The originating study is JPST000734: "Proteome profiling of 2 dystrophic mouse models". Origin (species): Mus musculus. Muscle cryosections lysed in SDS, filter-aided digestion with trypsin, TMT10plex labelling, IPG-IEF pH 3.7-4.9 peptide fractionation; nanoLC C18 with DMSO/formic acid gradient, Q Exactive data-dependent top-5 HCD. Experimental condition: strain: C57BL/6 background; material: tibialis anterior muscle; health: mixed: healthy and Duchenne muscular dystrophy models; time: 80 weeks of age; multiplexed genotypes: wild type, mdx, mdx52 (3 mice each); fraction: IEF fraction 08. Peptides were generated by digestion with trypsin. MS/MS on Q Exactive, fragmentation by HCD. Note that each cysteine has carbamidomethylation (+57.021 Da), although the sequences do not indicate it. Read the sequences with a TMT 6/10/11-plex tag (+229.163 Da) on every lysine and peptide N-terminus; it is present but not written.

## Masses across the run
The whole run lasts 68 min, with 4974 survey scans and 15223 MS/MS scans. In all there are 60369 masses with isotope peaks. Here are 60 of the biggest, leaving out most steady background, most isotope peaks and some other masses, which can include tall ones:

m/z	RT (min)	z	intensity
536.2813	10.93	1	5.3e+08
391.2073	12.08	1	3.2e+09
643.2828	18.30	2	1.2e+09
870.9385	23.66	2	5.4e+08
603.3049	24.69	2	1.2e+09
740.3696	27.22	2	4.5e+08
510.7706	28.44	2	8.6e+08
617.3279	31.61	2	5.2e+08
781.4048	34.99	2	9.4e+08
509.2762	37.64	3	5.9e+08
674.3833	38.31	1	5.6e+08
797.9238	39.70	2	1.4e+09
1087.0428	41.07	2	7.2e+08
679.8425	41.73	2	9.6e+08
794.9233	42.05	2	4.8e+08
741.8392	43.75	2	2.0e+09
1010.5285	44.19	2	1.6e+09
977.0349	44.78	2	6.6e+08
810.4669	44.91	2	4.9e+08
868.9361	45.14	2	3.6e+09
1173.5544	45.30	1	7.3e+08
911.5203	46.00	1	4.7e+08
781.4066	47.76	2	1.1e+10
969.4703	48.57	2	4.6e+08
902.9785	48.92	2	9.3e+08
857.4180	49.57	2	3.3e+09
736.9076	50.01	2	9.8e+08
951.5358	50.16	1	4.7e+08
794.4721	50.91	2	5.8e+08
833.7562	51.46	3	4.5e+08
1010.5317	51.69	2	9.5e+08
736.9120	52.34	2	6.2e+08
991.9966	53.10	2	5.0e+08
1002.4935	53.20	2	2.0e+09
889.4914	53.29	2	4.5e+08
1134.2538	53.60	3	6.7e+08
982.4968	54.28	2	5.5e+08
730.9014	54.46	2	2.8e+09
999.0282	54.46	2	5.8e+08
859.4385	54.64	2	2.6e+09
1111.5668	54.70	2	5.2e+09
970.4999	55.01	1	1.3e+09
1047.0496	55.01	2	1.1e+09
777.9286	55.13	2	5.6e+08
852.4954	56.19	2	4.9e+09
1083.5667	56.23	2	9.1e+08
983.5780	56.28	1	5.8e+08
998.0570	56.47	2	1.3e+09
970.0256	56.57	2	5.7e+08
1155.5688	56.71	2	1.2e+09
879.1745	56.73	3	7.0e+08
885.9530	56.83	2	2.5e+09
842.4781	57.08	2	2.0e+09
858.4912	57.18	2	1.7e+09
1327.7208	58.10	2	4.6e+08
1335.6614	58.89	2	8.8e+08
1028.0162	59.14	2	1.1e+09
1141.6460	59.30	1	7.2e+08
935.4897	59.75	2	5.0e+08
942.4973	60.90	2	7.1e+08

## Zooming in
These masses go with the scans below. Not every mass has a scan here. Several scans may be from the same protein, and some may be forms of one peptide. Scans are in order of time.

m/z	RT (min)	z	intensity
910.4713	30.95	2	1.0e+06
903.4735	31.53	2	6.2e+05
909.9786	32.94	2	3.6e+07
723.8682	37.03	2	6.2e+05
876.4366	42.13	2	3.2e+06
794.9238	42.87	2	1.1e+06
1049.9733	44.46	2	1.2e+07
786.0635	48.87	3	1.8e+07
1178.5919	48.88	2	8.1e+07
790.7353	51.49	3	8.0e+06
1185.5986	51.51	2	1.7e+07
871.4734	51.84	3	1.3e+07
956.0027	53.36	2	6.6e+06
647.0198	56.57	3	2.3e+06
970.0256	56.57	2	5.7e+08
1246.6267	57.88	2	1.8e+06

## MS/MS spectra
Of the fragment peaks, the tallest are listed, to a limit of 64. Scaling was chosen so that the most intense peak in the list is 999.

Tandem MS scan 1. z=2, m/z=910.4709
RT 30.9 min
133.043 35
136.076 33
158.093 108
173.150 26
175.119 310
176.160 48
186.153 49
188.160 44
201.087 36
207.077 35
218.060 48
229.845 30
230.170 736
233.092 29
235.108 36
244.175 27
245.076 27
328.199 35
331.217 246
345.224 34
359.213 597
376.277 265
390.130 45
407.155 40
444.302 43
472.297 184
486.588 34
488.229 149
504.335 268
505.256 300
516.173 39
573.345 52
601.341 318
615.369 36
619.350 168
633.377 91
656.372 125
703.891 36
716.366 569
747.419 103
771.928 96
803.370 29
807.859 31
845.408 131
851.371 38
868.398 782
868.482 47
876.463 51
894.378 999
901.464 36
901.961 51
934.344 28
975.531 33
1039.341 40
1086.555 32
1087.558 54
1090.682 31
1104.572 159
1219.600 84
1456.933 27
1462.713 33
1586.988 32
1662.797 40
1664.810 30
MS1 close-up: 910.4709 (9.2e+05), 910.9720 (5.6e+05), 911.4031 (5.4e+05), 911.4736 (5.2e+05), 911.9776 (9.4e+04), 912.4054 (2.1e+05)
Marked peaks:
* 376.277 = y1 +K
* 504.335 = y2 +Q
* 633.377 = y3 +E
* 747.419 = y4 +N
* 876.463 = y5 +E
* 975.531 = y6 +V
* 1104.572 = y7 +E
* 1219.600 = y8 +N[+0.9840]
* 359.213 = b1 +E
* 472.297 = b2 +L
* 601.341 = b3 +E
* 716.366 = b4 +N[+0.9840]
* 845.408 = b5 +E
* 615.369 = y3-H2O
* 1086.555 = y7-H2O
* 331.217 = a1
* 444.302 = a2
* 573.345 = a3
* 901.464 = parent-H2O^2
* 901.961 = parent-NH3^2
* 245.076 = int(EN[+0.9840])
* 230.170 = whole tag
Top candidate: ELEN[+0.9840]EVENEQK - very strong, 99%
Source protein: Myosin-4 (Myh4, Q5SX39)

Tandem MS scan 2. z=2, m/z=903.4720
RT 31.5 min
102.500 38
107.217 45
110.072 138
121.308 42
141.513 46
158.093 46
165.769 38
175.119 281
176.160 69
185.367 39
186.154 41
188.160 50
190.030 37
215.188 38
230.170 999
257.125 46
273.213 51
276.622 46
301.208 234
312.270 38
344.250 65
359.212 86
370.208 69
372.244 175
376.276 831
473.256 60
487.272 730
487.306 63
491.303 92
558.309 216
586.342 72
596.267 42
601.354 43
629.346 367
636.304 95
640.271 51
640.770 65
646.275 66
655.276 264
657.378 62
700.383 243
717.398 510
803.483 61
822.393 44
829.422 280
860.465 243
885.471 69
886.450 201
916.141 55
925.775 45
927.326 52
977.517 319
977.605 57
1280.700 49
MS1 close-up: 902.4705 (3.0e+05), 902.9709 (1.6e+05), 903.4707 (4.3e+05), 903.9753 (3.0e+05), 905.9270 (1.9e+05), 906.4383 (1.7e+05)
Marked peaks:
* 376.276 = y1 +K
* 491.303 = y2 +D
* 717.398 = y4 +PE
* 977.517 = y6 +PY
* 301.208 = b1 +A
* 372.244 = b2 +A
* 487.272 = b3 +D
* 558.309 = b4 +A
* 629.346 = b5 +A
* 700.383 = b6 +A
* 829.422 = b7 +E
* 273.213 = a1
* 344.250 = a2
* 601.354 = a5
* 230.170 = whole tag
Top candidate: AADAAAEPYPEDK - very strong, 99%
Source protein: Calcium uptake protein 1, mitochondrial (Micu1, Q8VCX5)

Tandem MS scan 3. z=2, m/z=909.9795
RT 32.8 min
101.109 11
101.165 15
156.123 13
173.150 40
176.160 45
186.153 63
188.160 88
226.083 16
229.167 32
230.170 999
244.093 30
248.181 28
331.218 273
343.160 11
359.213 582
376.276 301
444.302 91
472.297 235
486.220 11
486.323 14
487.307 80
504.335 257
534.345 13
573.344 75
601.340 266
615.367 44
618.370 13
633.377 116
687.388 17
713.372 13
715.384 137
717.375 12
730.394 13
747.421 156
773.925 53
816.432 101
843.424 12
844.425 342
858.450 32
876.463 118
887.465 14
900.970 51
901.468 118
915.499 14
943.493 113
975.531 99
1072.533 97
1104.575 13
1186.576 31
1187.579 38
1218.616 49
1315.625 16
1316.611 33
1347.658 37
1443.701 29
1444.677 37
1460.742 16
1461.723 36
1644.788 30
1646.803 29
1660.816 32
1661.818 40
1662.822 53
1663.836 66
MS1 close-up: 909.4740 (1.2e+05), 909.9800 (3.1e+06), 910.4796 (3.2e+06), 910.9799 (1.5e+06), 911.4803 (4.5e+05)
Compared with scan 1, this peptide measures about 0.98 Da lighter. Recurring here: scan 1's b3, y1, y2, y3, y4, y5, y6 and y7. Shifted by that mass: scan 1's b4 to 715.384, b5 to 844.425, y8 to 1218.616.
Marked peaks:
* 376.276 = y1 +K
* 504.335 = y2 +Q
* 633.377 = y3 +E
* 747.421 = y4 +N
* 876.463 = y5 +E
* 975.531 = y6 +V
* 1104.575 = y7 +E
* 1218.616 = y8 +N
* 1347.658 = y9 +E
* 1460.742 = y10 +L
* 359.213 = b1 +E
* 472.297 = b2 +L
* 601.340 = b3 +E
* 715.384 = b4 +N
* 844.425 = b5 +E
* 943.493 = b6 +V
* 1072.533 = b7 +E
* 1186.576 = b8 +N
* 1315.625 = b9 +E
* 486.323 = y2-H2O
* 487.307 = y2-NH3
* 615.367 = y3-H2O
* 730.394 = y4-NH3
* 858.450 = y5-H2O
* 331.218 = a1
* 444.302 = a2
* 573.344 = a3
* 687.388 = a4
* 816.432 = a5
* 915.499 = a6
* 900.970 = parent-H2O^2
* 901.468 = parent-NH3^2
* 226.083 = int(EN-H2O)
* 244.093 = int(EN)
* 343.160 = int(NEV)
* 486.220 = int(LENE)
* 230.170 = whole tag
* 1187.579 = b8 isotope
Top candidate: ELENEVENEQK - very strong, 99%
Source protein: Myosin-4 (Myh4, Q5SX39)

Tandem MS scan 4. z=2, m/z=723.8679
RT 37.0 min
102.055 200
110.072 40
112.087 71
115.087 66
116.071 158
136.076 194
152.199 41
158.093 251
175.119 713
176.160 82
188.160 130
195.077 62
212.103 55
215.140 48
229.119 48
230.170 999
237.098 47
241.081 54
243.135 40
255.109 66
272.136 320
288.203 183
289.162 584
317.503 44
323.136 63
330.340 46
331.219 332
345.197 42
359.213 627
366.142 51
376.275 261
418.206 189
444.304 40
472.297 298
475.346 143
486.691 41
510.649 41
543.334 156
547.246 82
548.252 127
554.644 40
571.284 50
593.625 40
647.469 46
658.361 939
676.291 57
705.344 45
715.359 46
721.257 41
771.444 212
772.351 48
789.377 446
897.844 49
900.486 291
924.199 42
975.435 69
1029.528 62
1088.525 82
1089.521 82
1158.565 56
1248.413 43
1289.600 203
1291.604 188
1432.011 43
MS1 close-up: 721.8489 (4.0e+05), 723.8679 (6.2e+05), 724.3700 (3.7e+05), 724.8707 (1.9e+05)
Marked peaks:
* 175.119 = y1 +R
* 289.162 = y2 +N
* 418.206 = y3 +E
* 547.246 = y4 +E
* 676.291 = y5 +E
* 789.377 = y6 +L
* 975.435 = y8 +AD
* 1088.525 = y9 +L
* 359.213 = b1 +E
* 472.297 = b2 +L
* 543.334 = b3 +A
* 658.361 = b4 +D
* 771.444 = b5 +L
* 900.486 = b6 +E
* 1029.528 = b7 +E
* 1158.565 = b8 +E
* 158.093 = y1-NH3
* 272.136 = y2-NH3
* 772.351 = y6-NH3
* 331.219 = a1
* 444.304 = a2
* 715.359 = parent-NH3^2
* 215.140 = int(LE-CO)
* 229.119 = int(DL)
* 243.135 = int(LE)
* 102.055 = imm E
* 112.087 = imm R-NH3
* 230.170 = whole tag
* 1089.521 = y9 isotope
Top candidate: ELADLEEENR - very strong, 99%
Source protein: Cytospin-B (Specc1, Q5SXY1)

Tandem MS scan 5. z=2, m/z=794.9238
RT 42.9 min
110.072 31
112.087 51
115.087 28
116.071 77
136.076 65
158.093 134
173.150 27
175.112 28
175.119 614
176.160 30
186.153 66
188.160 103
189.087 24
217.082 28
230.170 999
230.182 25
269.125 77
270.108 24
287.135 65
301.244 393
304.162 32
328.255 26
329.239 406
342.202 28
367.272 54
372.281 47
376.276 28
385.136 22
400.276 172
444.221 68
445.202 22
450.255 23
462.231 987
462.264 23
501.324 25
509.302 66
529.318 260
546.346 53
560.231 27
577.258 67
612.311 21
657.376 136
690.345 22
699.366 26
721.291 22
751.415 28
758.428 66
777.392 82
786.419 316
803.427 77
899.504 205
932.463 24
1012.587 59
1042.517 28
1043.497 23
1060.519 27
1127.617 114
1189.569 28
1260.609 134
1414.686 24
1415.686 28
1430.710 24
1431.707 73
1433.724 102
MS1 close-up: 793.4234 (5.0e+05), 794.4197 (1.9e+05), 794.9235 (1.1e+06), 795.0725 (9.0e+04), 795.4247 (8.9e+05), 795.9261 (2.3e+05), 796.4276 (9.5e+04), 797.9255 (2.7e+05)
Marked peaks:
* 175.119 = y1 +R
* 304.162 = y2 +E
* 462.231 = y4 +AS
* 577.258 = y5 +D
* 690.345 = y6 +L
* 803.427 = y7 +L
* 932.463 = y8 +E
* 1060.519 = y9 +Q
* 1189.569 = y10 +E
* 1260.609 = y11 +A
* 329.239 = b1 +V
* 400.276 = b2 +A
* 529.318 = b3 +E
* 657.376 = b4 +Q
* 786.419 = b5 +E
* 899.504 = b6 +L
* 1012.587 = b7 +L
* 1127.617 = b8 +D
* 158.093 = y1-NH3
* 287.135 = y2-NH3
* 444.221 = y4-H2O
* 445.202 = y4-NH3
* 560.231 = y5-NH3
* 1042.517 = y9-H2O
* 1043.497 = y9-NH3
* 301.244 = a1
* 372.281 = a2
* 501.324 = a3
* 758.428 = a5
* 189.087 = int(SE-CO)
* 217.082 = int(SE)
* 342.202 = int(LLD)
* 112.087 = imm R-NH3
* 230.170 = whole tag
Top candidate: VAEQELLDASER - very strong, 99%
Source protein: Myosin-4 (Myh4, Q5SX39)

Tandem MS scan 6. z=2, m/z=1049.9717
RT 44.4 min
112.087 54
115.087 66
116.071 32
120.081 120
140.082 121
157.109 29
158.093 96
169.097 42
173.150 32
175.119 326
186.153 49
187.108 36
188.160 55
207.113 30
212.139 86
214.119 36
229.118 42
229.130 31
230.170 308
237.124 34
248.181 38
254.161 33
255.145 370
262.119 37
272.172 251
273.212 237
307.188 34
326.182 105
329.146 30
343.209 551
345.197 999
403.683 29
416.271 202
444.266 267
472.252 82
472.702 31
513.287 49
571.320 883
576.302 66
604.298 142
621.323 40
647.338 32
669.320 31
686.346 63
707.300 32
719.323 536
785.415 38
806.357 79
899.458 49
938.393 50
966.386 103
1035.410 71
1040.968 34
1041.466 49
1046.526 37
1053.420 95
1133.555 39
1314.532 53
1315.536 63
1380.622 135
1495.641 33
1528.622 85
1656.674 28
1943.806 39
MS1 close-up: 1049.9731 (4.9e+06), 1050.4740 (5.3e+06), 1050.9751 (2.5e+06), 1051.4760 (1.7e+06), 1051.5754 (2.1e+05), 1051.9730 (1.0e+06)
Marked peaks:
* 175.119 = y1 +R
* 272.172 = y2 +P
* 343.209 = y3 +A
* 472.252 = y4 +E
* 571.320 = y5 +V
* 686.346 = y6 +D
* 785.415 = y7 +V
* 899.458 = y8 +N
* 1046.526 = y9 +F
* 1133.555 = y10 +S
* 1380.622 = y12 +SC
* 1495.641 = y13 +D
* 345.197 = b1 +D
* 444.266 = b2 +V
* 604.298 = b3 +C
* 719.323 = b4 +D
* 806.357 = b5 +S
* 966.386 = b6 +C
* 1053.420 = b7 +S
* 1314.532 = b9 +FN
* 1528.622 = b11 +VD
* 157.109 = y1-H2O
* 158.093 = y1-NH3
* 254.161 = y2-H2O
* 255.145 = y2-NH3
* 326.182 = y3-NH3
* 669.320 = y6-NH3
* 1035.410 = b7-H2O
* 416.271 = a2
* 576.302 = a3
* 938.393 = a6
* 1040.968 = parent-H2O^2
* 1041.466 = parent-NH3^2
* 169.097 = int(AP)
* 214.119 = int(NV)
* 229.118 = int(VE)
* 262.119 = int(FN)
* 329.146 = int(NVD)
* 112.087 = imm R-NH3
* 120.081 = imm F
* 230.170 = whole tag
* 1315.536 = b9 isotope
Top candidate: DVCDSCSFNVDVEAPR - very strong, 99%
Source protein: Myosin-binding protein C, fast-type (Mybpc2, Q5XKE0)

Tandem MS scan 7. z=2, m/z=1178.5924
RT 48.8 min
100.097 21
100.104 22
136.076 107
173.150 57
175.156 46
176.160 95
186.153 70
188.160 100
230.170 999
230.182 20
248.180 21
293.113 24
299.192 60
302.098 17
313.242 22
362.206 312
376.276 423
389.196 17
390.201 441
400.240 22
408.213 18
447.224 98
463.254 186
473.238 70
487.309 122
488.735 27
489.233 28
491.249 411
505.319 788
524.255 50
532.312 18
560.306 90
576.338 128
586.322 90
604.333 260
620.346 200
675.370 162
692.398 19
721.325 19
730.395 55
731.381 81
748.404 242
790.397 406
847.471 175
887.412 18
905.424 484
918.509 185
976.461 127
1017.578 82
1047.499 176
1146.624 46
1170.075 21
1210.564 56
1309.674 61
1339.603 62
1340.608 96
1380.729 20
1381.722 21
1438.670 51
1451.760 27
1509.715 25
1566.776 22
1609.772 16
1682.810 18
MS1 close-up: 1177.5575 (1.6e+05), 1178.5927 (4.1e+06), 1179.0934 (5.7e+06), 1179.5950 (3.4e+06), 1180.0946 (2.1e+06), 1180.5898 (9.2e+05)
Marked peaks:
* 376.276 = y1 +K
* 505.319 = y2 +E
* 620.346 = y3 +D
* 748.404 = y4 +Q
* 847.471 = y5 +V
* 918.509 = y6 +A
* 1017.578 = y7 +V
* 1146.624 = y8 +E
* 1309.674 = y9 +Y
* 1380.729 = y10 +A
* 1451.760 = y11 +A
* 1566.776 = y12 +D
* 390.201 = b1 +C
* 491.249 = b2 +T
* 604.333 = b3 +L
* 675.370 = b4 +A
* 790.397 = b5 +D
* 905.424 = b6 +D
* 976.461 = b7 +A
* 1047.499 = b8 +A
* 1210.564 = b9 +Y
* 1339.603 = b10 +E
* 1438.670 = b11 +V
* 1509.715 = b12 +A
* 487.309 = y2-H2O
* 730.395 = y4-H2O
* 731.381 = y4-NH3
* 473.238 = b2-H2O
* 586.322 = b3-H2O
* 887.412 = b6-H2O
* 362.206 = a1
* 463.254 = a2
* 576.338 = a3
* 1170.075 = parent-NH3^2
* 293.113 = int(YE)
* 302.098 = int(ADD)
* 136.076 = imm Y
* 230.170 = whole tag
* 1340.608 = b10 isotope
* 1381.722 = y10 isotope
Top candidate: CTLADDAAYEVAVQDEK - very strong, 99%
Source protein: Myosin-binding protein C, fast-type (Mybpc2, Q5XKE0)

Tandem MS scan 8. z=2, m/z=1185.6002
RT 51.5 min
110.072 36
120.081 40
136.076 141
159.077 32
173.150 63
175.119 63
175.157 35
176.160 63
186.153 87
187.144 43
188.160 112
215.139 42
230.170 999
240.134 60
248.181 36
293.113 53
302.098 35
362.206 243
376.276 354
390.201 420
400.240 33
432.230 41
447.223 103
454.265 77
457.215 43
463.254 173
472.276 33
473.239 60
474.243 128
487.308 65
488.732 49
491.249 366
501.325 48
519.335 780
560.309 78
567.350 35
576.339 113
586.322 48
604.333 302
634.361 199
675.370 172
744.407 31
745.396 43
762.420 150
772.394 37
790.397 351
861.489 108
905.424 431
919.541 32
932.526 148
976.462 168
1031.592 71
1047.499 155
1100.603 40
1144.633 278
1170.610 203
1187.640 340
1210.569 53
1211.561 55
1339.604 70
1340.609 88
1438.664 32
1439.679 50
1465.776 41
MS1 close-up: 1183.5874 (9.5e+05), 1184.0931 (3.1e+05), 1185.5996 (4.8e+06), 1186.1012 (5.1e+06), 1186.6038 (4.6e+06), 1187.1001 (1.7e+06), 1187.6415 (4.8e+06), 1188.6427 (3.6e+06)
Against scan 7, the neutral mass is about 14.02 Da heavier. Shared peaks include that scan's b5, b6, b7, b8, b9, b10, b11 and y1. Moved by the same mass: that scan's y2 to 519.335, y3 to 634.361, y4 to 762.420, y5 to 861.489, y6 to 932.526.
Marked peaks:
* 376.276 = y1 +K
* 519.335 = y2 +E[+14.0157]
* 634.361 = y3 +D
* 762.420 = y4 +Q
* 861.489 = y5 +V
* 932.526 = y6 +A
* 1031.592 = y7 +V
* 1465.776 = y11
* 390.201 = b1 +C
* 491.249 = b2 +T
* 604.333 = b3 +L
* 675.370 = b4 +A
* 790.397 = b5 +D
* 905.424 = b6 +D
* 976.462 = b7 +A
* 1047.499 = b8 +A
* 1210.569 = b9 +Y
* 1339.604 = b10 +E
* 1438.664 = b11 +V
* 501.325 = y2-H2O
* 744.407 = y4-H2O
* 745.396 = y4-NH3
* 473.239 = b2-H2O
* 586.322 = b3-H2O
* 772.394 = b5-H2O
* 362.206 = a1
* 463.254 = a2
* 576.339 = a3
* 187.144 = int(TL-CO)
* 215.139 = int(TL)
* 293.113 = int(YE)
* 302.098 = int(ADD)
* 136.076 = imm Y
* 230.170 = whole tag
* 1340.609 = b10 isotope
* 1439.679 = b11 isotope
Top candidate: CTLADDAAYEVAVQDE[+14.0157]K - strong, 90%
Source protein: Myosin-binding protein C, fast-type (Mybpc2, Q5XKE0)

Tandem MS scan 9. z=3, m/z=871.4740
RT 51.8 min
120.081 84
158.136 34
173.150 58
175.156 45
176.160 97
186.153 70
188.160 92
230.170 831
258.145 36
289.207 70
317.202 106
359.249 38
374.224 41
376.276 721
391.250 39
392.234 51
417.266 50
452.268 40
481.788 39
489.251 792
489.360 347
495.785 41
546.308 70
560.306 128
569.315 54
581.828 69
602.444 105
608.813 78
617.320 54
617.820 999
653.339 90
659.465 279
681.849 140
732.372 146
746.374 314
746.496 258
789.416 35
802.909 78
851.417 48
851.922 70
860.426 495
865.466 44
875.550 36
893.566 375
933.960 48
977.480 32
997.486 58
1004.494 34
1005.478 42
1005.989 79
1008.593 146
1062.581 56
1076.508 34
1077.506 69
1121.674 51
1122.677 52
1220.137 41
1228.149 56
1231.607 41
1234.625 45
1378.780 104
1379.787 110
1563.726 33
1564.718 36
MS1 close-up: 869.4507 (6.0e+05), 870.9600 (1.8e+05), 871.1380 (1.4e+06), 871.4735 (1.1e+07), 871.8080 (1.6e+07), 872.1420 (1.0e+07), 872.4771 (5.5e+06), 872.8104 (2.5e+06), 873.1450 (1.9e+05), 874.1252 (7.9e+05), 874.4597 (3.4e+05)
Marked peaks:
* 376.276 = y1 +K
* 489.360 = y2 +L
* 602.444 = y3 +L
* 659.465 = y4 +G
* 746.496 = y5 +S
* 893.566 = y6 +F
* 1008.593 = y7 +D
* 1121.674 = y8 +L
* 1378.780 = y11 +AGE
* 1062.581 = y16^2
* 317.202 = b1 +S
* 374.224 = b2 +G
* 489.251 = b3 +D
* 452.268 = b5^2 +GK
* 495.785 = b6^2 +S
* 560.306 = b7^2 +E
* 1234.625 = b8 +D
* 617.820 = b8^2
* 653.339 = b9^2 +A
* 681.849 = b10^2 +G
* 746.374 = b11^2 +E
* 802.909 = b12^2 +L
* 860.426 = b13^2 +D
* 933.960 = b14^2 +F
* 977.480 = b15^2 +S
* 1005.989 = b16^2 +G
* 359.249 = y1-NH3
* 875.550 = y6-H2O
* 608.813 = b8-H2O^2
* 851.417 = b13-H2O^2
* 289.207 = a1
* 865.466 = parent-H2O^3
* 258.145 = int(SGL)
* 120.081 = imm F
* 230.170 = whole tag
* 851.922 = b13-H2O^2 isotope
* 1122.677 = y8 isotope
* 1379.787 = y11 isotope
Top candidate: SGDGKSEDAGELDFSGLLK - very strong, 99%
Source protein: Myosin-binding protein C, fast-type (Mybpc2, Q5XKE0)

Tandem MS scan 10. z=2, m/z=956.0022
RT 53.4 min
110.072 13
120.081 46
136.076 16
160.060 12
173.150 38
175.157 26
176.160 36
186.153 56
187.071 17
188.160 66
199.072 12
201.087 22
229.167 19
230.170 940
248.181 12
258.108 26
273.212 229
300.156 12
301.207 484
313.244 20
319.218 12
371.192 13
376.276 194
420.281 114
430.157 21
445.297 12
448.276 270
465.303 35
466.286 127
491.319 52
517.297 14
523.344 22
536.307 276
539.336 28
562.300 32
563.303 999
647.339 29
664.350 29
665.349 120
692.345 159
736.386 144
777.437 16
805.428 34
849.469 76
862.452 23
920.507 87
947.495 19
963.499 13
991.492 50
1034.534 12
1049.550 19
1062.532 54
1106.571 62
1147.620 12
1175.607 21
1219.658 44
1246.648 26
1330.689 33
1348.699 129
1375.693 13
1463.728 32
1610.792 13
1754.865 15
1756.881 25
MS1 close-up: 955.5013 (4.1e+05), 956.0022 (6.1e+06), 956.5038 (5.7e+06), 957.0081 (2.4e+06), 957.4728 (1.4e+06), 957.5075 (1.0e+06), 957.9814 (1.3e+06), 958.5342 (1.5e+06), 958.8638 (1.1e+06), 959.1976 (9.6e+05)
Marked peaks:
* 376.276 = y1 +K
* 536.307 = y2 +C
* 665.349 = y3 +E
* 736.386 = y4 +A
* 849.469 = y5 +L
* 920.507 = y6 +A
* 1049.550 = y7 +E
* 1106.571 = y8 +G
* 1219.658 = y9 +L
* 1348.699 = y10 +E
* 1463.728 = y11 +N[+0.9840]
* 1610.792 = y12 +F
* 301.207 = b1 +A
* 448.276 = b2 +F
* 563.303 = b3 +N[+0.9840]
* 692.345 = b4 +E
* 805.428 = b5 +L
* 862.452 = b6 +G
* 991.492 = b7 +E
* 1062.532 = b8 +A
* 1175.607 = b9 +L
* 1246.648 = b10 +A
* 1375.693 = b11 +E
* 647.339 = y3-H2O
* 1330.689 = y10-H2O
* 273.212 = a1
* 420.281 = a2
* 664.350 = a4
* 777.437 = a5
* 963.499 = a7
* 1034.534 = a8
* 1147.620 = a9
* 947.495 = parent-NH3^2
* 187.071 = int(GE)
* 201.087 = int(EA)
* 258.108 = int(GEA)
* 300.156 = int(ELG)
* 371.192 = int(LGEA)
* 120.081 = imm F
* 230.170 = whole tag
Top candidate: AFN[+0.9840]ELGEALAECK - very strong, 99%
Source protein: Myosin-binding protein C, fast-type (Mybpc2, Q5XKE0)

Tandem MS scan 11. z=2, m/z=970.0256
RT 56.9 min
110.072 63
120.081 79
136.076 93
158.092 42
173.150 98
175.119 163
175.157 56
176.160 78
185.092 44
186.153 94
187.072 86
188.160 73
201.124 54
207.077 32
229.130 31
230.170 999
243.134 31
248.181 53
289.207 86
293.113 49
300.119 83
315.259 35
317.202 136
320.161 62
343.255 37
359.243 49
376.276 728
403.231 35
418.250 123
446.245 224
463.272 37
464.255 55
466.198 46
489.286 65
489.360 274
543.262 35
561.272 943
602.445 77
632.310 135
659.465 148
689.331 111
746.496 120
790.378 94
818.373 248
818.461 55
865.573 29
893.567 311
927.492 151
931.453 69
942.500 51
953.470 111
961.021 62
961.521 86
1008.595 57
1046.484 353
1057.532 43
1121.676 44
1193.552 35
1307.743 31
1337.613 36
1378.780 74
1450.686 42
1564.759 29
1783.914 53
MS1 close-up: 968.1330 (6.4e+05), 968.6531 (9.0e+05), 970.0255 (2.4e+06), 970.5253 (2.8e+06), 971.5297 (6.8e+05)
Against scan 9, this peptide measures about 673.36 Da lighter. Shared peaks include that scan's y2, y3, y4, y5, y6, y7, y8 and y11. Shifted by that mass: scan 9's b8 to 561.272 (b3 here).
Marked peaks:
* 376.276 = y1 +K
* 489.360 = y2 +L
* 602.445 = y3 +L
* 659.465 = y4 +G
* 746.496 = y5 +S
* 893.567 = y6 +F
* 1008.595 = y7 +D
* 1121.676 = y8 +L
* 1307.743 = y10 +GE
* 1378.780 = y11 +A
* 317.202 = b1 +S
* 446.245 = b2 +E
* 561.272 = b3 +D
* 632.310 = b4 +A
* 689.331 = b5 +G
* 818.373 = b6 +E
* 931.453 = b7 +L
* 1046.484 = b8 +D
* 1193.552 = b9 +F
* 1337.613 = b11 +SG
* 1450.686 = b12 +L
* 543.262 = b3-H2O
* 289.207 = a1
* 418.250 = a2
* 790.378 = a6
* 961.021 = parent-H2O^2
* 961.521 = parent-NH3^2
* 187.072 = int(DA)
* 243.134 = int(EL)
* 120.081 = imm F
* 230.170 = whole tag
Top candidate: SEDAGELDFSGLLK - very strong, 99%
Source protein: Myosin-binding protein C, fast-type (Mybpc2, Q5XKE0)

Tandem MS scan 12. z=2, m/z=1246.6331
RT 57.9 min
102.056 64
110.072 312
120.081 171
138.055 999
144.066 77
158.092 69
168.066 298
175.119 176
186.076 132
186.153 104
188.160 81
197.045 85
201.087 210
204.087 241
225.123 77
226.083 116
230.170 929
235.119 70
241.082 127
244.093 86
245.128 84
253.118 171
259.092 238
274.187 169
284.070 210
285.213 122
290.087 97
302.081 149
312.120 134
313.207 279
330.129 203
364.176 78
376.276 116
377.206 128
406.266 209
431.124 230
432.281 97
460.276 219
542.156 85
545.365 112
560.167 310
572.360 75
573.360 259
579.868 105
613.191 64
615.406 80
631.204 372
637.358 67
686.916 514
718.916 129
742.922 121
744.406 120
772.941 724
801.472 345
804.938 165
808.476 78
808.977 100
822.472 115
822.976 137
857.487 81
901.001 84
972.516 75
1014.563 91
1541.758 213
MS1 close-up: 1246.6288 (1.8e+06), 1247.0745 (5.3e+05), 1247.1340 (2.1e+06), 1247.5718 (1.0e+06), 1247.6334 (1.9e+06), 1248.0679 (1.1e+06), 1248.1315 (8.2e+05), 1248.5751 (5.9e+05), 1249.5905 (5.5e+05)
Marked peaks:
* 175.119 = y1 +R
* 274.187 = y2 +V
* 1541.758 = y12
* 158.092 = y1-NH3
* 102.056 = imm E
* 110.072 = imm H
* 120.081 = imm F
* 230.170 = whole tag
Top candidate: AEEALAHPFFQEYVVEEVR - weak, 50%; or VLMYCTGGIRCERGSAYLR via the M+1 peak - very weak, 15%
Source protein: Phosphorylase b kinase gamma catalytic chain, skeletal muscle/heart isoform (Phkg1, P07934), if the peptide is right

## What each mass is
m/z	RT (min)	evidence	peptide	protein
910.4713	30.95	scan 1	ELEN[+0.9840]EVENEQK	Myh4
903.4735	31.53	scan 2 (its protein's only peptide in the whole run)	AADAAAEPYPEDK	Micu1 (rests on one peptide)
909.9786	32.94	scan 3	ELENEVENEQK	Myh4
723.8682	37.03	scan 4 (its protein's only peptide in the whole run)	ELADLEEENR	Specc1 (rests on one peptide)
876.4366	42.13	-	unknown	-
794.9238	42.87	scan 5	VAEQELLDASER	Myh4
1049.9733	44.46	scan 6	DVCDSCSFNVDVEAPR	Mybpc2
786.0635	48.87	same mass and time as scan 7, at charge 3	CTLADDAAYEVAVQDEK	Mybpc2
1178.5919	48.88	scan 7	CTLADDAAYEVAVQDEK	Mybpc2
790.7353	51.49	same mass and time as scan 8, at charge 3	CTLADDAAYEVAVQDE[+14.0157]K	Mybpc2
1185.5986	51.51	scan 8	CTLADDAAYEVAVQDE[+14.0157]K	Mybpc2
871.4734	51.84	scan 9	SGDGKSEDAGELDFSGLLK	Mybpc2
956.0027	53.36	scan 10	AFN[+0.9840]ELGEALAECK	Mybpc2
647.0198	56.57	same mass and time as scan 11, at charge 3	SEDAGELDFSGLLK	Mybpc2
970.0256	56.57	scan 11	SEDAGELDFSGLLK	Mybpc2
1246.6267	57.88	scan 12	AEEALAHPFFQEYVVEEVR (only a guess)	Phkg1, if the peptide is right

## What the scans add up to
- Scans 1, 3 and 5: 2 peptides of Myosin-4 (Myh4, Q5SX39). These scans cover residues 1705-1716 and 1825-1835 of its 1939 residues.
- Scans 6, 7, 8, 9, 10 and 11: 5 peptides of Myosin-binding protein C, fast-type (Mybpc2, Q5XKE0). These scans cover residues 138-153, 167-185, 313-329 and 1117-1129 of its 1136 residues.